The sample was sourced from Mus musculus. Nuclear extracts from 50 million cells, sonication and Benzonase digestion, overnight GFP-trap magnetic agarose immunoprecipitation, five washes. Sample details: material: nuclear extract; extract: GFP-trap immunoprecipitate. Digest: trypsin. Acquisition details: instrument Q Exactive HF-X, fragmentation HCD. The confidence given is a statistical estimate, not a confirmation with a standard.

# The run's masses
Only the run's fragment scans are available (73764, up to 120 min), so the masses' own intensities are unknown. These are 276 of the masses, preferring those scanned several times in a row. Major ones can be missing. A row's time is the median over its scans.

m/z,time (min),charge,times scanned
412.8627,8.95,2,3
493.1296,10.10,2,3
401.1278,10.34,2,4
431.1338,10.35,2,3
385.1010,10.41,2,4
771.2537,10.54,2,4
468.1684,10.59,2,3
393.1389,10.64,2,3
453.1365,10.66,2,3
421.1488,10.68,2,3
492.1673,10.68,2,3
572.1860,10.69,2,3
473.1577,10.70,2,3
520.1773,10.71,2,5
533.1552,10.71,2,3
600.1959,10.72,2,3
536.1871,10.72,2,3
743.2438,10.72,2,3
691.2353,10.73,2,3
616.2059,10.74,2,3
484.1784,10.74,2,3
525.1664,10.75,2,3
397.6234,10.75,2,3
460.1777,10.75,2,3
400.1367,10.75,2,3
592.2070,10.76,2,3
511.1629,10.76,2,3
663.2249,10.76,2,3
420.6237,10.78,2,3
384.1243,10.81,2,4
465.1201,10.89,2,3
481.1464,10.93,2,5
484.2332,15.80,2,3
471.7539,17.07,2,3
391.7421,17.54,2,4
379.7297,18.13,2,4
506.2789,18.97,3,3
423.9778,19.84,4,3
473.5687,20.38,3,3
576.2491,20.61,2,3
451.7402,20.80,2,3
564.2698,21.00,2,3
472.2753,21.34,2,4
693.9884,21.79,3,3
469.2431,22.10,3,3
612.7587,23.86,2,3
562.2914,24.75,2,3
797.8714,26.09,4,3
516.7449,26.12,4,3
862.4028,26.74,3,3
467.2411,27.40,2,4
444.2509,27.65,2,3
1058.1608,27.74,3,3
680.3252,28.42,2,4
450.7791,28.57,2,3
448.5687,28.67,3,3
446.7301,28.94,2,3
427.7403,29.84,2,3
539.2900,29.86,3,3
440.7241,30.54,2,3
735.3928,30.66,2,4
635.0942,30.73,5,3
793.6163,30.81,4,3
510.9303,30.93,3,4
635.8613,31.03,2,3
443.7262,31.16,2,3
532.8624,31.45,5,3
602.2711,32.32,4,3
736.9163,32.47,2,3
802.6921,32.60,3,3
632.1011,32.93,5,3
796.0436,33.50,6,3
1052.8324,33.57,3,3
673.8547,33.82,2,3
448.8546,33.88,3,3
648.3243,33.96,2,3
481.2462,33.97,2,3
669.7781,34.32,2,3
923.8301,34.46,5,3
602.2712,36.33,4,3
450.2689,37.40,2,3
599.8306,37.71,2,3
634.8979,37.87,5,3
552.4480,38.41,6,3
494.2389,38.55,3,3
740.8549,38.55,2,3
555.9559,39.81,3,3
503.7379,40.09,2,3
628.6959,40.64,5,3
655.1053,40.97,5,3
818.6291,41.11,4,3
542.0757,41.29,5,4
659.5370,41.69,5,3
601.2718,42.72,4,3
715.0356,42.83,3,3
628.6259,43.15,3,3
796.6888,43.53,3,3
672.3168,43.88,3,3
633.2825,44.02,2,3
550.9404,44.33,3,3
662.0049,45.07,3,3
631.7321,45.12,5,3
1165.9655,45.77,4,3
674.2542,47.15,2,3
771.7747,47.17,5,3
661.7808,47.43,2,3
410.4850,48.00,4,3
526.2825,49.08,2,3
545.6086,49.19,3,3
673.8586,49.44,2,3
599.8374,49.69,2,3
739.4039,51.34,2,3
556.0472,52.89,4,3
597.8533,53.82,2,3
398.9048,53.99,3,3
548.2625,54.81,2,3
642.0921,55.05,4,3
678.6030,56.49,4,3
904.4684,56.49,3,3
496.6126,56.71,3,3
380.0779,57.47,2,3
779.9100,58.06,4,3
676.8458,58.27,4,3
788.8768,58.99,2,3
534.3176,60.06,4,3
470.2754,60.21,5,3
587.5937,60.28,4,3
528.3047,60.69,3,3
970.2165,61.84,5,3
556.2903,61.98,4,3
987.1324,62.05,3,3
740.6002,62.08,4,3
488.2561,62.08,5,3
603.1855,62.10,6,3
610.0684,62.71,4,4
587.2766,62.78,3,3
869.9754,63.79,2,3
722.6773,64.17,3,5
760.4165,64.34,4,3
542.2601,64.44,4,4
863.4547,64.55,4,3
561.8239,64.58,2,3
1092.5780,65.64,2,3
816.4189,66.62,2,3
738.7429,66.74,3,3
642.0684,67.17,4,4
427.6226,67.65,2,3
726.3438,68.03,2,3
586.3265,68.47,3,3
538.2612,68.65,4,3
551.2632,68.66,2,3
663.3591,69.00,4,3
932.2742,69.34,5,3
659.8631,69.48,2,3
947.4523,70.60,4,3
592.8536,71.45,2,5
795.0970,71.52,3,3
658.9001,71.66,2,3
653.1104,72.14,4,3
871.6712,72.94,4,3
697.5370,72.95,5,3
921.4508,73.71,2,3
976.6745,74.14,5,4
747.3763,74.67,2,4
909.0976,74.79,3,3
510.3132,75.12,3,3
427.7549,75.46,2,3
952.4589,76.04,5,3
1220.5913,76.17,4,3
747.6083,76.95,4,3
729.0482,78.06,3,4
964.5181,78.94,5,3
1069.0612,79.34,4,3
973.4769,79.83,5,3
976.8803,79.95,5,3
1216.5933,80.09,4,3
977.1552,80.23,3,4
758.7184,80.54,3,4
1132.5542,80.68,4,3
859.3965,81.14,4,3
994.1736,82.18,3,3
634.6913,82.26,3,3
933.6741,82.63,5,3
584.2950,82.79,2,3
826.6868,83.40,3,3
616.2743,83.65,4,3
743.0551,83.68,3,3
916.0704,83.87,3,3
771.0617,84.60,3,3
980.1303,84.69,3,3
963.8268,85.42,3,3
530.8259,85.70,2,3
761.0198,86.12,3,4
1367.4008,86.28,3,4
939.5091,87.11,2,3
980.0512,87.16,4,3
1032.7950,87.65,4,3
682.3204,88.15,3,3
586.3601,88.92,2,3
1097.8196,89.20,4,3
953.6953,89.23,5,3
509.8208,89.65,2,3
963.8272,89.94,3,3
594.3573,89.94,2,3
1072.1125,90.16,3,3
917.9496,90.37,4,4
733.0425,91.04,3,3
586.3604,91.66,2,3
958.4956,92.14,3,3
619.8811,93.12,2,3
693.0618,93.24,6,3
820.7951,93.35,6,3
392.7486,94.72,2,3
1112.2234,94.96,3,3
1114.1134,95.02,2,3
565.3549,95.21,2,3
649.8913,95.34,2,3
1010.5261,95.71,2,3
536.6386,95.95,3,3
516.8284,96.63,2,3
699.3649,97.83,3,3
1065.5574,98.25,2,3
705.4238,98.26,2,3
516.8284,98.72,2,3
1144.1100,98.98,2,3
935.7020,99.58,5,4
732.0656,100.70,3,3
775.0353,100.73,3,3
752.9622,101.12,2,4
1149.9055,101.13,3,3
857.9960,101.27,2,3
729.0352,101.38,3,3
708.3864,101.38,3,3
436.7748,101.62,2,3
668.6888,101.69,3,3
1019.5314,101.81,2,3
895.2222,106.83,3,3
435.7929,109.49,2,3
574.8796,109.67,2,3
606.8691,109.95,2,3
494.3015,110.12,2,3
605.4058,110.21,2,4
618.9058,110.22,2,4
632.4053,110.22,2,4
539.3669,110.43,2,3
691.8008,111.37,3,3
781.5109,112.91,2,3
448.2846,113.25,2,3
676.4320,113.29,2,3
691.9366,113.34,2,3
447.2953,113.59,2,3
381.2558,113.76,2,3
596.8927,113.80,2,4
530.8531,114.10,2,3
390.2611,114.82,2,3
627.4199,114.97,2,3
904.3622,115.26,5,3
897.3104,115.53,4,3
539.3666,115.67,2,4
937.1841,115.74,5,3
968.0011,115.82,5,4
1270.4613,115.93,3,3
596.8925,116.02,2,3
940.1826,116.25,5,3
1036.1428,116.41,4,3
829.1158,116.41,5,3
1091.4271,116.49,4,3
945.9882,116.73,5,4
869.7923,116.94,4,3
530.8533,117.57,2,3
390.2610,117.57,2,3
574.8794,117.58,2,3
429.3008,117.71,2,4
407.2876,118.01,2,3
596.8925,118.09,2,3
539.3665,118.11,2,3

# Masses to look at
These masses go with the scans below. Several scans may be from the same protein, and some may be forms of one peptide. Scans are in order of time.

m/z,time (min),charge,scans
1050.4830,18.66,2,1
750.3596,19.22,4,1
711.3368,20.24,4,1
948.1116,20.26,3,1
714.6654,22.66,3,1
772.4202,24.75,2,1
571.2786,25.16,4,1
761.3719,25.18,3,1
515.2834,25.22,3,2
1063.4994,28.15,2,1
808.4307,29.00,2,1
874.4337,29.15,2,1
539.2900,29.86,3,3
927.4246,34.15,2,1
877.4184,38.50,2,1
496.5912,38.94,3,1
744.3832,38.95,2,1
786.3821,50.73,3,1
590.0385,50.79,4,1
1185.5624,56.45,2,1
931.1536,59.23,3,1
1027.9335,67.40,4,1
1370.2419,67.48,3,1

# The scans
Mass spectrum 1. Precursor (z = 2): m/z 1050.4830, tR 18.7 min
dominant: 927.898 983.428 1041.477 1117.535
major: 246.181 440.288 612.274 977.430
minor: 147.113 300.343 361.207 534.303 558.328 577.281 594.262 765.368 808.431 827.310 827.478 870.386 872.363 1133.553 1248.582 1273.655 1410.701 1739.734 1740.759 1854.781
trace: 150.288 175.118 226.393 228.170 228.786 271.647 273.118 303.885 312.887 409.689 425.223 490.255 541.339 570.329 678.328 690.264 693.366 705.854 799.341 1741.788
Identified fragments:
ion	m/z
y1	147.11
y2	246.18
y3	361.21
y4	490.26
y5	577.28
y6	678.33
y7	765.37
y11	1117.54
y12	1273.66
y13	1410.70
y13^2	705.85
b3	273.12
b7	690.26
b9	983.43
b12	1248.58
b17	1739.73
b17^2	870.39
b18	1854.78
b18^2	927.90
b19^2	977.43
y2-H2O	228.17
precursor-H2O^2	1041.48
Peptide matches:
- GSQNSSEHRPPASSTSEDVK (99%)
Protein: Zinc finger protein 609 (Znf609, Q8BZ47)

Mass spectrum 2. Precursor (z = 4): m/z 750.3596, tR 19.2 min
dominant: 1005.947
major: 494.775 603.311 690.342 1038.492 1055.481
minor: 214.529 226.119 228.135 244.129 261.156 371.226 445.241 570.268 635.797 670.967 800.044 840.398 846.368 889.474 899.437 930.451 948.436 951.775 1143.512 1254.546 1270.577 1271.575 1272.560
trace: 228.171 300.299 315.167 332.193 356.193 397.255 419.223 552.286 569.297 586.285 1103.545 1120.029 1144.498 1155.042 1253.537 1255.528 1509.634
Identified fragments:
ion	m/z
y2	261.16
y3	332.19
y4	419.22
y6	603.31
y7	690.34
y9	889.47
y9^2	445.24
y10^2	494.78
y11^2	552.29
y19^2	930.45
b8	846.37
b10^2	570.27
b16^2	840.40
b18^2	948.44
b19^2	1005.95
b19^3	670.97
b20^2	1055.48
b22^2	1155.04
y2-NH3	244.13
y3-NH3	315.17
y6-NH3	586.29
int(VK)	228.17
Peptide matches:
- RGSQNSSEHRPPASSTSEDVKASPSSANK (90%)
Protein: Zinc finger protein 609 (Znf609, Q8BZ47)

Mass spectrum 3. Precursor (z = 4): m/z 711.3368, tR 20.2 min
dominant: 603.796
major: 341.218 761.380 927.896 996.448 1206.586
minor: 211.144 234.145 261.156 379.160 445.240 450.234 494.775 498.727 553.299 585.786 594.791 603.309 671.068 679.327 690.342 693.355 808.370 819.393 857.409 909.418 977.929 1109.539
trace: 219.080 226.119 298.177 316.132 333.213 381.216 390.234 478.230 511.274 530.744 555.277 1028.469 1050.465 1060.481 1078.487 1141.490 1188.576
Compared with scan 2, this peptide measures about 156.09 Da lighter. The peaks in common include scan 2's y2, y6, y7, y9^2 and y10^2. Shifted by that mass, divided by the ion's charge: that scan's b19^2 to 927.90 (b18^2 here).
Identified fragments:
ion	m/z
y2	261.16
y6	603.31
y7	690.34
y8	761.38
y9^2	445.24
y10^2	494.78
y24^3	819.39
y25^3	857.41
b18^2	927.90
Peptide matches:
- GSQNSSEHRPPASSTSEDVKASPSSANK (90%)
Protein: Zinc finger protein 609 (Znf609, Q8BZ47)

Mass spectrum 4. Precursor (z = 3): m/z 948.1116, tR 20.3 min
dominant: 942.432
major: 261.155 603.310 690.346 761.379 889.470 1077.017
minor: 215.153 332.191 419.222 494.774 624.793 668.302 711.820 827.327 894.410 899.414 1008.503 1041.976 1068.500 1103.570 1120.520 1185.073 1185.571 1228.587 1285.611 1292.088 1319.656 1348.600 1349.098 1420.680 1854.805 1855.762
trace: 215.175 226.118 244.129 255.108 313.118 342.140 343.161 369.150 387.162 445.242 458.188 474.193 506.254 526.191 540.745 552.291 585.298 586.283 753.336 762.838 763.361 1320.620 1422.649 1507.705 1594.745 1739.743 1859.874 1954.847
The same neutral mass as scan 3, in a different charge state and at about the same time. The peaks in common include that scan's y2, y6, y7, y8, y9^2 and y10^2.
Identified fragments:
ion	m/z
y2	261.16
y3	332.19
y4	419.22
y5	506.25
y6	603.31
y7	690.35
y8	761.38
y9	889.47
y9^2	445.24
y10^2	494.77
y11	1103.57
y11^2	552.29
y13	1319.66
y14	1420.68
y15	1507.71
y16	1594.75
y19	1859.87
y20^2	1008.50
y23^2	1185.07
y24^2	1228.59
y25^2	1285.61
b4	387.16
b5	474.19
b8	827.33
b10^2	540.75
b12^2	624.79
b13^2	668.30
b14	1422.65
b14^2	711.82
b17	1739.74
b18	1854.81
b21^2	1077.02
b22^2	1120.52
b27^2	1348.60
y2-NH3	244.13
y6-H2O	585.30
y6-NH3	586.28
b3-H2O	255.11
b4-H2O	369.15
b15-H2O^2	753.34
b21-NH3^2	1068.50
precursor-NH3^3	942.43
int(PASS)	343.16
y23^2+i	1185.57
b27^2+i	1349.10
Peptide matches:
- GSQNSSEHRPPASSTSEDVKASPSSANK (99%)
Protein: Zinc finger protein 609 (Znf609, Q8BZ47)

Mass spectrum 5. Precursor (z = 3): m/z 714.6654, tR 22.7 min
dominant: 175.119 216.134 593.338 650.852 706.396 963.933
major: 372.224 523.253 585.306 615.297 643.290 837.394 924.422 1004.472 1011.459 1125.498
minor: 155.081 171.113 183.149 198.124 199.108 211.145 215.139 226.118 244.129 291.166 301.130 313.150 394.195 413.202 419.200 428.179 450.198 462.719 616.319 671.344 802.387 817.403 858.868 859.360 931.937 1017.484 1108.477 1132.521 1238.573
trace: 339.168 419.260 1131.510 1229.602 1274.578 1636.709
Identified fragments:
ion	m/z
y3	291.17
y4	419.26
y8	837.39
y8^2	419.20
y9	924.42
y9^2	462.72
y10	1011.46
y11	1125.50
y12	1238.57
y16^2	858.87
y18^2	963.93
b2	216.13
b9	1017.48
b15	1636.71
y11-NH3	1108.48
y18-CH4SO^2	931.94
b2-H2O	198.12
b2-NH3	199.11
int(PLSD)	413.20
Peptide matches:
- SKPLSDM(+15.99)ELNSSSEDSKGSK (99%)
Protein: Zinc finger protein 609 (Znf609, Q8BZ47)

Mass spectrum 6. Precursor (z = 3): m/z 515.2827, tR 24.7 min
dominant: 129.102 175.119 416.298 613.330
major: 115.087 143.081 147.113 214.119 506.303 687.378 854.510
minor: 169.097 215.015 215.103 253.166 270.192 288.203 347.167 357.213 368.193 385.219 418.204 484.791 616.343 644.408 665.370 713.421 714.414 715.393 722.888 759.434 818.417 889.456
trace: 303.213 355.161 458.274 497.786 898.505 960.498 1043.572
Identified fragments:
ion	m/z
y1	147.11
y6	713.42
y6^2	357.21
y9	1043.57
y12^2	665.37
y13^2	722.89
b2	215.10
y1-H2O	129.10
b4-H2O	355.16
Peptide matches:
- VDSAKSKDPEQLVK (90%)
Protein: Zinc finger protein 609 (Znf609, Q8BZ47)
Probably co-isolated: IRDIDLKR, 2+, precursor 514.81. Ions: y1 175.12, b2 270.19, y2 303.21, b3 385.22, y3 416.30, b5 613.33, y5 644.41, y6 759.43, b7 854.51

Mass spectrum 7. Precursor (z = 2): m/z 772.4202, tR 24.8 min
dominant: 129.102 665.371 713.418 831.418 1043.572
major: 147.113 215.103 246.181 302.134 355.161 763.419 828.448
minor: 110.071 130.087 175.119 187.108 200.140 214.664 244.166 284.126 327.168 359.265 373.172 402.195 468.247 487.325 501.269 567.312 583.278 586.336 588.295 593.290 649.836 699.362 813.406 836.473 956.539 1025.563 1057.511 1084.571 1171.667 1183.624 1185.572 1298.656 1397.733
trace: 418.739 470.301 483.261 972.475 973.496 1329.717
The same neutral mass as scan 6, in a different charge state and at about the same time. Recurring here: that scan's b2, y1, y6, y9 and y12^2.
Identified fragments:
ion	m/z
y1	147.11
y2	246.18
y3	359.27
y4	487.33
y6	713.42
y7	828.45
y8	956.54
y9	1043.57
y10	1171.67
y10^2	586.34
y12^2	665.37
b2	215.10
b3	302.13
b4	373.17
b5	501.27
b6	588.30
b8	831.42
b10	1057.51
b11	1185.57
b11^2	593.29
b12	1298.66
b12^2	649.84
b13	1397.73
b13^2	699.36
y1-H2O	129.10
y1-NH3	130.09
y4-NH3	470.30
y9-H2O	1025.56
b3-H2O	284.13
b4-H2O	355.16
b5-H2O	483.26
b8-H2O	813.41
a2	187.11
precursor-H2O^2	763.42
int(AK)	200.14
int(DSAK)	402.20
int(PEQL)	468.25
int(PEQLV)	567.31
Peptide matches:
- VDSAKSKDPEQLVK (99%)
Protein: Zinc finger protein 609 (Znf609, Q8BZ47)

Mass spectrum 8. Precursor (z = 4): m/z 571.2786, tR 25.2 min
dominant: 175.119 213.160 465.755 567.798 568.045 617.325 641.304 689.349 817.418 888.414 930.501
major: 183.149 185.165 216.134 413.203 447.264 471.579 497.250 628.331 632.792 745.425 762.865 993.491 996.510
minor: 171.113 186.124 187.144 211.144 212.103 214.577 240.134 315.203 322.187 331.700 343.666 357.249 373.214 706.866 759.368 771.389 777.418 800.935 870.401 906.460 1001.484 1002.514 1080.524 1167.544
Identified fragments:
ion	m/z
y1	175.12
y4	447.26
y6^2	331.70
y7	777.42
y8	906.46
y9	993.49
y9^2	497.25
y10	1080.52
y11	1167.54
y12^2	641.30
b2	216.13
b6	628.33
b7	759.37
b8	888.41
b9	1001.48
y3-NH3	373.21
y12-NH3^2	632.79
b8-H2O	870.40
int(PLSD)	413.20
Peptide matches:
- SKPLSDMELNSSSEDSKGSKR (99%)
Protein: Zinc finger protein 609 (Znf609, Q8BZ47)

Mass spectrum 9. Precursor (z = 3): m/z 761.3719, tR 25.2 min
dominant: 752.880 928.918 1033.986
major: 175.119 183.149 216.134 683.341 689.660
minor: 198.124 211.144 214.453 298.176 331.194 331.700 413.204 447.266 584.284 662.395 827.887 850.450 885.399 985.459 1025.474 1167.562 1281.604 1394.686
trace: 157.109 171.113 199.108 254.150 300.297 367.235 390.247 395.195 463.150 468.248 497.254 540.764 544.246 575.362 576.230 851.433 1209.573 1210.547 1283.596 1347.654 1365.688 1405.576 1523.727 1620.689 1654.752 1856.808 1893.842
The same neutral mass as scan 8, at another charge and at about the same time. Shared peaks include scan 8's b2, y1, y4, y6^2, y9^2 and y11.
Identified fragments:
ion	m/z
y1	175.12
y3	390.25
y4	447.27
y5	575.36
y6	662.40
y6^2	331.70
y9^2	497.25
y10^2	540.76
y11	1167.56
y11^2	584.28
y12	1281.60
y13	1394.69
y14	1523.73
y15	1654.75
y15^2	827.89
y16^2	885.40
y17	1856.81
y17^2	928.92
y18^2	985.46
y19^2	1033.99
y19^3	689.66
b2	216.13
b15	1620.69
y1-H2O	157.11
y19-NH3^2	1025.47
b2-H2O	198.12
b2-NH3	199.11
int(PL-CO)	183.15
int(PL)	211.14
int(PLS)	298.18
int(PLSD)	413.20
int(SDME)	463.15
int(PLSDM)	544.25
Peptide matches:
- SKPLSDMELNSSSEDSKGSKR (99%)
Protein: Zinc finger protein 609 (Znf609, Q8BZ47)

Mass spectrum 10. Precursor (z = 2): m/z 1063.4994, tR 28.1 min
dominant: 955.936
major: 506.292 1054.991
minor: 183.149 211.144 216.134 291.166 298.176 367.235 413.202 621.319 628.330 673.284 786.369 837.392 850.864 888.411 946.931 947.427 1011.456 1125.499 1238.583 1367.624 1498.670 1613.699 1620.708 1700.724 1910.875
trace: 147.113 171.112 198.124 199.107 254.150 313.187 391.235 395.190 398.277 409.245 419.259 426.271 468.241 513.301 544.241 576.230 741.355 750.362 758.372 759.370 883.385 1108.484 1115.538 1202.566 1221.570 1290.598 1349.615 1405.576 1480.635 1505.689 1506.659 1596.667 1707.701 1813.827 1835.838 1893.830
Against scan 5, the neutral mass is about 15.99 Da lighter. The peaks in common include scan 5's b2, y3, y4, y8, y10, y11 and y12. Moved by the same mass, divided by the ion's charge: that scan's b15 to 1620.71, y16^2 to 850.86, y18^2 to 955.94.
Identified fragments:
ion	m/z
y1	147.11
y3	291.17
y4	419.26
y5	506.29
y6	621.32
y7	750.36
y8	837.39
y10	1011.46
y11	1125.50
y12	1238.58
y13	1367.62
y14	1498.67
y15	1613.70
y16	1700.72
y16^2	850.86
y18	1910.88
y18^2	955.94
b2	216.13
b3	313.19
b4	426.27
b5	513.30
b6	628.33
b7	759.37
b8	888.41
b10	1115.54
b11	1202.57
b14	1505.69
b15	1620.71
b17	1835.84
b18^2	946.93
y13-H2O	1349.62
y15-NH3	1596.67
y18-NH3	1893.83
y18-NH3^2	947.43
b2-H2O	198.12
b2-NH3	199.11
b4-NH3	409.25
b7-H2O	741.36
a4	398.28
precursor-NH3^2	1054.99
int(PL-CO)	183.15
int(PL)	211.14
int(PLS)	298.18
int(PLSD)	413.20
int(PLSDM)	544.24
int(PLSDME)	673.28
Peptide matches:
- SKPLSDMELNSSSEDSKGSK (99%)
Protein: Zinc finger protein 609 (Znf609, Q8BZ47)

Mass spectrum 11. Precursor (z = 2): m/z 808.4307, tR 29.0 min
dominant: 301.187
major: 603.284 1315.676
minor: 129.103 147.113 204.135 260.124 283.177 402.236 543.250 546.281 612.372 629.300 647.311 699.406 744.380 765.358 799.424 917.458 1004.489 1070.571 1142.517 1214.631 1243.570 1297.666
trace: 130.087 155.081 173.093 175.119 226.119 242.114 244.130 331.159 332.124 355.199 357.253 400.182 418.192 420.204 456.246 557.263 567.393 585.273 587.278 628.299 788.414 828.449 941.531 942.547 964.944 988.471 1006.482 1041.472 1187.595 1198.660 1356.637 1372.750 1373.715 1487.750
Identified fragments:
ion	m/z
y1	147.11
y2	204.14
y3	301.19
y4	402.24
y6	612.37
y7	699.41
y8	828.45
y9	941.53
y10	1070.57
y11	1198.66
y13	1372.75
y14	1487.75
y14^2	744.38
b2	244.13
b3	331.16
b4	418.19
b7	788.41
b8	917.46
b9	1004.49
b11	1214.63
b12	1315.68
y1-H2O	129.10
y1-NH3	130.09
y3-H2O	283.18
b2-H2O	226.12
b4-H2O	400.18
b12-H2O	1297.67
precursor-H2O^2	799.42
int(PG)	155.08
Peptide matches:
- KDSSKELESPLTPGK (99%)
Protein: Zinc finger protein 609 (Znf609, Q8BZ47)

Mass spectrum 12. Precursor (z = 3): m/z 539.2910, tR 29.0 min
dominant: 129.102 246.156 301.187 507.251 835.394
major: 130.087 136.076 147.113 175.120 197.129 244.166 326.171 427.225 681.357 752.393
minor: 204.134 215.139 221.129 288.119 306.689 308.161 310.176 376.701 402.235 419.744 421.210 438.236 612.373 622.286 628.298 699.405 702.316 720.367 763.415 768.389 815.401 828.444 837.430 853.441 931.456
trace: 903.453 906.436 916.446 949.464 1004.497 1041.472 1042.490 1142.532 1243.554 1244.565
The same neutral mass as scan 11, at another charge and at about the same time. Shared peaks include that scan's b9, y1, y2, y3, y4, y6, y7 and y8.
Identified fragments:
ion	m/z
y1	147.11
y2	204.13
y3	301.19
y4	402.24
y6	612.37
y6^2	306.69
y7	699.41
y8	828.44
b9	1004.50
y1-H2O	129.10
y1-NH3	130.09
Peptide matches:
- KDSSKELESPLTPGK (99%)
Protein: Zinc finger protein 609 (Znf609, Q8BZ47)

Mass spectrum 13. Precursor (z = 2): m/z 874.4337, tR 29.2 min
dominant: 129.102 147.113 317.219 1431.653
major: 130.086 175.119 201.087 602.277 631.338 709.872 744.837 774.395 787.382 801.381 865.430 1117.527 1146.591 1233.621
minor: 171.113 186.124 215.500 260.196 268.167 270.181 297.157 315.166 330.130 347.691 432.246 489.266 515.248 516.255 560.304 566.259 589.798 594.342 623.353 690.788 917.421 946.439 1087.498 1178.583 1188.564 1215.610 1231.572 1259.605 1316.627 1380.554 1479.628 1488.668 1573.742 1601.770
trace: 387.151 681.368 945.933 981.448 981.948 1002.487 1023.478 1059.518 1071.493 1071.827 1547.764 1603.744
Identified fragments:
ion	m/z
y1	147.11
y2	260.20
y3	317.22
y4	432.25
y5	489.27
y6	560.30
y7	631.34
y11	1146.59
y12	1233.62
y13^2	681.37
y14^2	709.87
y15	1547.76
y15^2	774.40
b2	201.09
b3	330.13
b4	387.15
b5	515.25
b6	602.28
b10	1117.53
b11	1188.56
b12	1259.61
b13	1316.63
b14	1431.65
b15	1488.67
b15^2	744.84
b16	1601.77
b16^2	801.38
y1-H2O	129.10
y1-NH3	130.09
y12-H2O	1215.61
precursor-H2O^2	865.43
int(GI)	171.11
int(GK)	186.12
int(EGK-H2O)	297.16
int(EGK)	315.17
int(PFRD)	516.26
Peptide matches:
- AEEGKSPFRDAAGDGIK (99%)
Protein: Zinc finger protein 609 (Znf609, Q8BZ47)

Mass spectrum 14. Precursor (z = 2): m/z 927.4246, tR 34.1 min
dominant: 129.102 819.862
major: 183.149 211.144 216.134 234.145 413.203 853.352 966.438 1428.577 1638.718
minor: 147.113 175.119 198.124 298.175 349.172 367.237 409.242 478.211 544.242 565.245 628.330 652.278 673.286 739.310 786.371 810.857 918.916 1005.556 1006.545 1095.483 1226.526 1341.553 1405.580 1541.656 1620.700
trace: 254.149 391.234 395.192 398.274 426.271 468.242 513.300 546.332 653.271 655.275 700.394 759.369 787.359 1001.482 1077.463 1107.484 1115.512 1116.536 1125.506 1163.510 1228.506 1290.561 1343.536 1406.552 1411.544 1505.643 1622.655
Relative to scan 10, this peptide measures about 272.15 Da lighter. Recurring here: scan 10's b2, b4, b5, b6, b7, b15 and y1. Moved by the same mass, divided by the ion's charge: that scan's b18^2 to 810.86 (b15^2 here), y5 to 234.15 (y2 here), y6 to 349.17 (y3 here), y7 to 478.21 (y4 here), y8 to 565.25 (y5 here).
Identified fragments:
ion	m/z
y1	147.11
y2	234.15
y3	349.17
y4	478.21
y5	565.25
y6	652.28
y7	739.31
y8	853.35
y9	966.44
y10	1095.48
y11	1226.53
y12	1341.55
y13	1428.58
y14	1541.66
y15	1638.72
y15^2	819.86
b2	216.13
b4	426.27
b5	513.30
b6	628.33
b7	759.37
b15	1620.70
b15^2	810.86
y1-H2O	129.10
y10-H2O	1077.46
y13-NH3	1411.54
b2-H2O	198.12
b4-NH3	409.24
a4	398.27
precursor-NH3^2	918.92
int(PL-CO)	183.15
int(PL)	211.14
int(PLS)	298.18
int(PLSD)	413.20
int(PLSDM)	544.24
int(PLSDME)	673.29
Peptide matches:
- SKPLSDMELNSSSEDSK (99%)
Protein: Zinc finger protein 609 (Znf609, Q8BZ47)

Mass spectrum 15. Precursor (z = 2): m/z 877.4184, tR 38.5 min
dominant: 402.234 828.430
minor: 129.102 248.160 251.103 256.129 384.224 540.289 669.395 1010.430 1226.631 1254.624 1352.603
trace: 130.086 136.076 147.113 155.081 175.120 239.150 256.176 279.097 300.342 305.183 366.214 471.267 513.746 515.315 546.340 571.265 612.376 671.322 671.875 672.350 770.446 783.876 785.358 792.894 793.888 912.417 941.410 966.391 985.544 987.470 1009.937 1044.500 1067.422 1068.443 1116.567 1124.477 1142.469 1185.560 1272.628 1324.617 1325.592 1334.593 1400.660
Identified fragments:
ion	m/z
y1	147.11
y2	248.16
y3	305.18
y4	402.23
y5	515.32
y6	612.38
y7	669.40
y8	770.45
y11	985.54
y12	1116.57
b2	256.18
b4	471.27
b11	1142.47
b13	1352.60
y1-H2O	129.10
y1-NH3	130.09
y4-H2O	384.22
y15-H3PO4	1400.66
b2-NH3	239.15
b5-H3PO4	540.29
b6-H3PO4	671.32
b9-H2O	966.39
b10-H3PO4	987.47
b10-H2O	1067.42
b11-H3PO4	1044.50
b12-H3PO4^2	571.27
b13-H3PO4	1254.62
b13-H2O	1334.59
precursor-H3PO4^2	828.43
int(GP)	155.08
int(TGP)	256.13
Peptide matches:
- VRTNS(+79.97)MGSATGPLPGTK (98%)
Protein: Zinc finger protein 609 (Znf609, Q8BZ47)

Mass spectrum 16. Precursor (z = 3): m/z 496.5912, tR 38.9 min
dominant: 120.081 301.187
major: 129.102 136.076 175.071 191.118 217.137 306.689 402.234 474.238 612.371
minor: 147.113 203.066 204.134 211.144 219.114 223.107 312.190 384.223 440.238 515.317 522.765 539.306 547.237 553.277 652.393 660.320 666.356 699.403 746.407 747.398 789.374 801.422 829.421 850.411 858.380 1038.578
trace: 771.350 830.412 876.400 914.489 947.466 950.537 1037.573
Compared with scan 11, the neutral mass is about 128.10 Da lighter. The peaks in common include scan 11's y1, y2, y3, y4, y6 and y7. Shifted by that mass: scan 11's b3 to 203.07 (b2 here), b7 to 660.32 (b6 here), b9 to 876.40 (b8 here).
Identified fragments:
ion	m/z
y1	147.11
y2	204.13
y3	301.19
y4	402.23
y5	515.32
y6	612.37
y6^2	306.69
y7	699.40
b2	203.07
b5	547.24
b6	660.32
b8	876.40
y1-H2O	129.10
y4-H2O	384.22
b7-H2O	771.35
b8-H2O	858.38
a2	175.07
int(PL)	211.14
int(PLT)	312.19
Peptide matches:
- DSSKELESPLTPGK (99%)
Protein: Zinc finger protein 609 (Znf609, Q8BZ47)
Probably co-isolated: RPPSDLYLPPPDHGTPAR, 4+, precursor 497.26. Ions: b6 666.36, b7 829.42, y8 850.41, y9 947.47

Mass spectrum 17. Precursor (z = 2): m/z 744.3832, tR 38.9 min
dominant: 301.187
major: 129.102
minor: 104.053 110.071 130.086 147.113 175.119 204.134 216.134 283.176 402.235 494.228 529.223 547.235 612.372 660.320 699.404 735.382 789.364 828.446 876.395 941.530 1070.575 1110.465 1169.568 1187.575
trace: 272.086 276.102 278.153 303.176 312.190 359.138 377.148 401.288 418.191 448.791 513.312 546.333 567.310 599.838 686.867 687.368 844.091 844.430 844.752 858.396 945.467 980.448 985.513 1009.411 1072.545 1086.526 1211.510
The same neutral mass as scan 16, in a different charge state and at about the same time. The peaks in common include scan 16's b6, b8, y1, y2, y3, y4, y6 and y7.
Identified fragments:
ion	m/z
y1	147.11
y2	204.13
y3	301.19
y4	402.24
y6	612.37
y7	699.40
y8	828.45
y9	941.53
y10	1070.58
y11^2	599.84
y13^2	686.87
b4	418.19
b5	547.24
b6	660.32
b7	789.36
b8	876.40
b10	1086.53
b11	1187.58
y1-H2O	129.10
y1-NH3	130.09
y3-H2O	283.18
b3-H2O	272.09
b5-H2O	529.22
b11-H2O	1169.57
precursor-H2O^2	735.38
int(SK)	216.13
int(PLT)	312.19
y13^2+i	687.37
Peptide matches:
- DSSKELESPLTPGK (99%)
Protein: Zinc finger protein 609 (Znf609, Q8BZ47)

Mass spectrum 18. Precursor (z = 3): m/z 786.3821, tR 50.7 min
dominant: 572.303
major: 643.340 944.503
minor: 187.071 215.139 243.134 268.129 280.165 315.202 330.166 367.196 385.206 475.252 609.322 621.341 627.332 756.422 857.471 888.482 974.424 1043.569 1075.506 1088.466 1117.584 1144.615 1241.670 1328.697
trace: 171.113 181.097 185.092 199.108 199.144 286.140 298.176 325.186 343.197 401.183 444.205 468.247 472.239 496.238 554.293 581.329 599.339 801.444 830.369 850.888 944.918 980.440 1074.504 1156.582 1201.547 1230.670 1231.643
Identified fragments:
ion	m/z
y7	830.37
y9	974.42
y10	1088.47
y11	1201.55
b2	187.07
b12	1156.58
Peptide matches:
- DAAGDGIKVESLLNGSSESHQSR (60%)
Protein: Zinc finger protein 609 (Znf609, Q8BZ47), if the peptide is right
Probably co-isolated: LESPTVSTLAPPSSGK, 2+, precursor 785.92. Ions: b2 243.13, b3 330.17, y5 475.25, y6 572.30, b6 627.33, y7 643.34, y8 756.42, y9 857.47, y10 944.50, y11 1043.57, y12 1144.62, y13 1241.67, y14 1328.70

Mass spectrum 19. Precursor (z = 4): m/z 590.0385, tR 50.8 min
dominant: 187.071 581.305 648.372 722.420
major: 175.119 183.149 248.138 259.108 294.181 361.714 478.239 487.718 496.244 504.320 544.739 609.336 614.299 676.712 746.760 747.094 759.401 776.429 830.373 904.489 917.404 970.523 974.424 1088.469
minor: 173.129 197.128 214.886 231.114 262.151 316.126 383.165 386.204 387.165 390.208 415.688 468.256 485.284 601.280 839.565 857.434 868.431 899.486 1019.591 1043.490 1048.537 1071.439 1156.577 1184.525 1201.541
Identified fragments:
ion	m/z
y1	175.12
y2	262.15
y3	390.21
y5	614.30
y7	830.37
y7^2	415.69
y8	917.40
y9	974.42
y9^2	487.72
y10	1088.47
y10^2	544.74
y11	1201.54
y11^2	601.28
b2	187.07
b11	1043.49
b12	1156.58
y10-NH3	1071.44
y11-NH3	1184.53
Peptide matches:
- DAAGDGIKVESLLNGSSESHQSR (99%)
Protein: Zinc finger protein 609 (Znf609, Q8BZ47)

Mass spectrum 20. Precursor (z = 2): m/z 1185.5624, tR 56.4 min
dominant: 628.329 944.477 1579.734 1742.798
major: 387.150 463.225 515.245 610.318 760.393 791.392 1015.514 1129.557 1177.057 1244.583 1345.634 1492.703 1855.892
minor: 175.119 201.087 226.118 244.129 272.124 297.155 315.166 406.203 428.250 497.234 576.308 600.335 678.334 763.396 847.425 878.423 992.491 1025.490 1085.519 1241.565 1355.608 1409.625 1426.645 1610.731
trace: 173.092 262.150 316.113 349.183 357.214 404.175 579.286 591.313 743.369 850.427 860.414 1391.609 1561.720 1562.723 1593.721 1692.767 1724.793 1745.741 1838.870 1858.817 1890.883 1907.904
Identified fragments:
ion	m/z
y1	175.12
y2	262.15
y3	349.18
y4	406.20
y5	463.23
y6	576.31
y8	760.39
y9	847.43
y10	944.48
y11	1015.51
y12	1129.56
y13	1244.58
y14	1345.63
y15	1492.70
y16	1579.73
y17	1742.80
y18	1855.89
y19^2	992.49
y21^2	1085.52
b2	201.09
b3	272.12
b4	387.15
b5	515.25
b6	628.33
b7	791.39
b8	878.42
b9	1025.49
b11	1241.57
b12	1355.61
b13	1426.65
b15	1610.73
b18	1907.90
y8-NH3	743.37
y16-H2O	1561.72
y17-H2O	1724.79
b5-H2O	497.23
b6-H2O	610.32
b8-H2O	860.41
b13-NH3	1409.63
b18-NH3	1890.88
a2	173.09
a3	244.13
a6	600.34
a7	763.40
a8	850.43
precursor-NH3^2	1177.06
int(ADK)	315.17
int(EAD)	316.11
int(DKI)	357.21
int(ADKI)	428.25
y16-H2O+i	1562.72
Peptide matches:
- AEADKIYSFTDNAPSPSIGGSSR (99%)
Protein: Zinc finger protein 609 (Znf609, Q8BZ47)

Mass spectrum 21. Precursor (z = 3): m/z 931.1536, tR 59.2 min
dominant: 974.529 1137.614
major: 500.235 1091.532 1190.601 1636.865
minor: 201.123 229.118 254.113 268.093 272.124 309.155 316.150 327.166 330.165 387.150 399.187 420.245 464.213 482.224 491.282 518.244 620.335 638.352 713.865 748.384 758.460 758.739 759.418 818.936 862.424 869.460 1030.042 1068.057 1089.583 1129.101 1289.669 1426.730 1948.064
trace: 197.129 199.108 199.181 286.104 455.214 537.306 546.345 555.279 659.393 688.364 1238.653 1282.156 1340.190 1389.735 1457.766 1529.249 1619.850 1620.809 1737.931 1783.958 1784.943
Identified fragments:
ion	m/z
y4	420.25
y5	491.28
y8	748.38
y9	862.42
y11	1091.53
y12	1190.60
y13	1289.67
y14	1426.73
y14^2	713.87
y16	1636.87
y16^2	818.94
y17^2	869.46
y19	1948.06
y19^2	974.53
y22^2	1137.61
y24^2	1238.65
b2	229.12
b3	316.15
b5	518.24
y16-NH3	1619.85
y20-NH3^2	1030.04
y22-NH3^2	1129.10
b4-H2O	399.19
b5-H2O	500.24
b17-H2O	1783.96
b17-NH3	1784.94
a2	201.12
int(TP)	199.11
int(AEA-H2O)	254.11
int(AEA)	272.12
int(PTQ-H2O)	309.16
int(PTQ)	327.17
int(PTQPL)	537.31
int(PTQPLT)	638.35
Peptide matches:
- LDSTTPTQPLTPLHVVTQNGAEASSVK (99%)
Protein: Zinc finger protein 609 (Znf609, Q8BZ47)

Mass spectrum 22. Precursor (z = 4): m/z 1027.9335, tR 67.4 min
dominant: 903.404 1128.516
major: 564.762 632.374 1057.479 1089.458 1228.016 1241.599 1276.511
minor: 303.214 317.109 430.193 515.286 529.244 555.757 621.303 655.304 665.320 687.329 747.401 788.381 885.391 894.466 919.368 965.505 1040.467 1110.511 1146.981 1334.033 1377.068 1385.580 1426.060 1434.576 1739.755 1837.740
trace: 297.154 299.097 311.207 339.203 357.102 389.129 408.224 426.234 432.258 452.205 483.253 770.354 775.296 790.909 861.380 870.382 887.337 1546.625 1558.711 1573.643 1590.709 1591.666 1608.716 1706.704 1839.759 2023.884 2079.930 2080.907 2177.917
Identified fragments:
ion	m/z
y2	303.21
y3	432.26
y5	632.37
y6	747.40
y7	894.47
y8	965.51
y8^2	483.25
y13	1591.67
y14	1706.70
y15	1837.74
y15^2	919.37
y19	2177.92
y19^2	1089.46
y20^2	1146.98
y23^2	1276.51
y24^2	1334.03
y26^2	1434.58
b5	515.29
b7	687.33
b8	788.38
b9	903.40
b9^2	452.21
b11	1057.48
b11^2	529.24
b12	1128.52
b12^2	564.76
b13	1241.60
b13^2	621.30
y13-H2O	1573.64
y14-H3PO4	1608.72
y15-H3PO4	1739.76
y15-H3PO4^2	870.38
y19-H3PO4	2079.93
y26-H3PO4^2	1385.58
y26-NH3^2	1426.06
y29-NH3^2	1546.63
b3-H2O	311.21
b9-H2O	885.39
b11-NH3	1040.47
b12-H2O	1110.51
b12-H2O^2	555.76
int(SND-H2O)	299.10
int(SND)	317.11
int(PGAL)	339.20
int(GDTD)	389.13
int(PGALS)	426.23
int(LSND)	430.19
Peptide matches:
- KLSGEGDTDPGALSNDGSDDGPSVMDETS(+79.97)NDAFDSLERK (70%)
- KLSGEGDTDPGALSNDGSDDGPSVMDET(+79.97)SNDAFDSLERK (25%)
The doubt is over which residue is modified.
Protein: Zinc finger protein 609 (Znf609, Q8BZ47)

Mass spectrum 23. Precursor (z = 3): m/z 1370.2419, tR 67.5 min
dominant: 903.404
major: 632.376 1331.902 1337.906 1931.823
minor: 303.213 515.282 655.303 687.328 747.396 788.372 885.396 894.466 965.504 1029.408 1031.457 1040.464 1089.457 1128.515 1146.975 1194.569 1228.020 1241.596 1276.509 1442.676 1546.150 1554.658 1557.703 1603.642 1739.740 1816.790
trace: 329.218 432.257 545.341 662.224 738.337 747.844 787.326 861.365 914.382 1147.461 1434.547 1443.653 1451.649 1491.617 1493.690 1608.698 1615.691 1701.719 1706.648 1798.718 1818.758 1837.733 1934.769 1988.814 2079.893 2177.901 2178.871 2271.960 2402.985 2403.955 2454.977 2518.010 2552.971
Identified fragments:
ion	m/z
y2	303.21
y3	432.26
y4	545.34
y5	632.38
y6	747.40
y7	894.47
y8	965.50
y10	1194.57
y15	1837.73
y19	2177.90
y19^2	1089.46
y20^2	1146.98
y23^2	1276.51
y26^2	1434.55
y30^2	1603.64
b3	329.22
b5	515.28
b7	687.33
b8	788.37
b9	903.40
b12	1128.52
b13	1241.60
b15	1442.68
b16	1557.70
b19	1816.79
b20	1931.82
b21	1988.81
b24	2271.96
b25	2402.99
b26	2518.01
y13-H3PO4	1493.69
y13-H2O^2	787.33
y14-H3PO4	1608.70
y15-H3PO4	1739.74
y19-H3PO4	2079.89
y29-H2O^2	1546.15
y30-H3PO4^2	1554.66
b9-H2O	885.40
b11-NH3	1040.46
Peptide matches:
- KLSGEGDTDPGALSNDGSDDGPSVMDETS(+79.97)NDAFDSLERK (80%)
- KLSGEGDTDPGALSNDGSDDGPSVMDET(+79.97)SNDAFDSLERK (15%)
The doubt is over which residue is modified.
Protein: Zinc finger protein 609 (Znf609, Q8BZ47)

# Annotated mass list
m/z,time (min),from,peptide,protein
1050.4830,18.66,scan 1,GSQNSSEHRPPASSTSEDVK,Znf609
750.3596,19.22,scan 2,RGSQNSSEHRPPASSTSEDVKASPSSANK,Znf609
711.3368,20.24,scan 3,GSQNSSEHRPPASSTSEDVKASPSSANK,Znf609
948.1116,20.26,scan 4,GSQNSSEHRPPASSTSEDVKASPSSANK,Znf609
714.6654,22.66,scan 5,SKPLSDM(+15.99)ELNSSSEDSKGSK,Znf609
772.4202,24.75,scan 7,VDSAKSKDPEQLVK,Znf609
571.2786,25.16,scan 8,SKPLSDMELNSSSEDSKGSKR,Znf609
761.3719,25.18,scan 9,SKPLSDMELNSSSEDSKGSKR,Znf609
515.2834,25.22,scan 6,VDSAKSKDPEQLVK,Znf609
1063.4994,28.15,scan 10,SKPLSDMELNSSSEDSKGSK,Znf609
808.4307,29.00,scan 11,KDSSKELESPLTPGK,Znf609
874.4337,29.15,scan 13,AEEGKSPFRDAAGDGIK,Znf609
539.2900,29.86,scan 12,KDSSKELESPLTPGK,Znf609
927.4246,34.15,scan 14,SKPLSDMELNSSSEDSK,Znf609
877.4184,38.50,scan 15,VRTNS(+79.97)MGSATGPLPGTK,Znf609
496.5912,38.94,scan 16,DSSKELESPLTPGK,Znf609
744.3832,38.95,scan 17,DSSKELESPLTPGK,Znf609
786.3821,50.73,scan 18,DAAGDGIKVESLLNGSSESHQSR (uncertain),"Znf609, if the peptide is right"
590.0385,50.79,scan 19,DAAGDGIKVESLLNGSSESHQSR,Znf609
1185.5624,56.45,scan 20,AEADKIYSFTDNAPSPSIGGSSR,Znf609
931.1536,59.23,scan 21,LDSTTPTQPLTPLHVVTQNGAEASSVK,Znf609
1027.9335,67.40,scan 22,KLSGEGDTDPGALSNDGSDDGPSVMDETS(+79.97)NDAFDSLERK (site uncertain),Znf609
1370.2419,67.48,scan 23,KLSGEGDTDPGALSNDGSDDGPSVMDETS(+79.97)NDAFDSLERK (site uncertain),Znf609

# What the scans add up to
- Scans 1, 2, 3, 4, 5, 6, 7, 8, 9, 10, 11, 12, 13, 14, 15, 16, 17, 19, 20, 21, 22 and 23: 15 peptides of Zinc finger protein 609 (Znf609, Q8BZ47). These scans cover residues 411-439, 442-479, 591-629, 734-748, 752-783, 789-838 and 858-871 of its 1413 residues. Scan 18 may belong here too.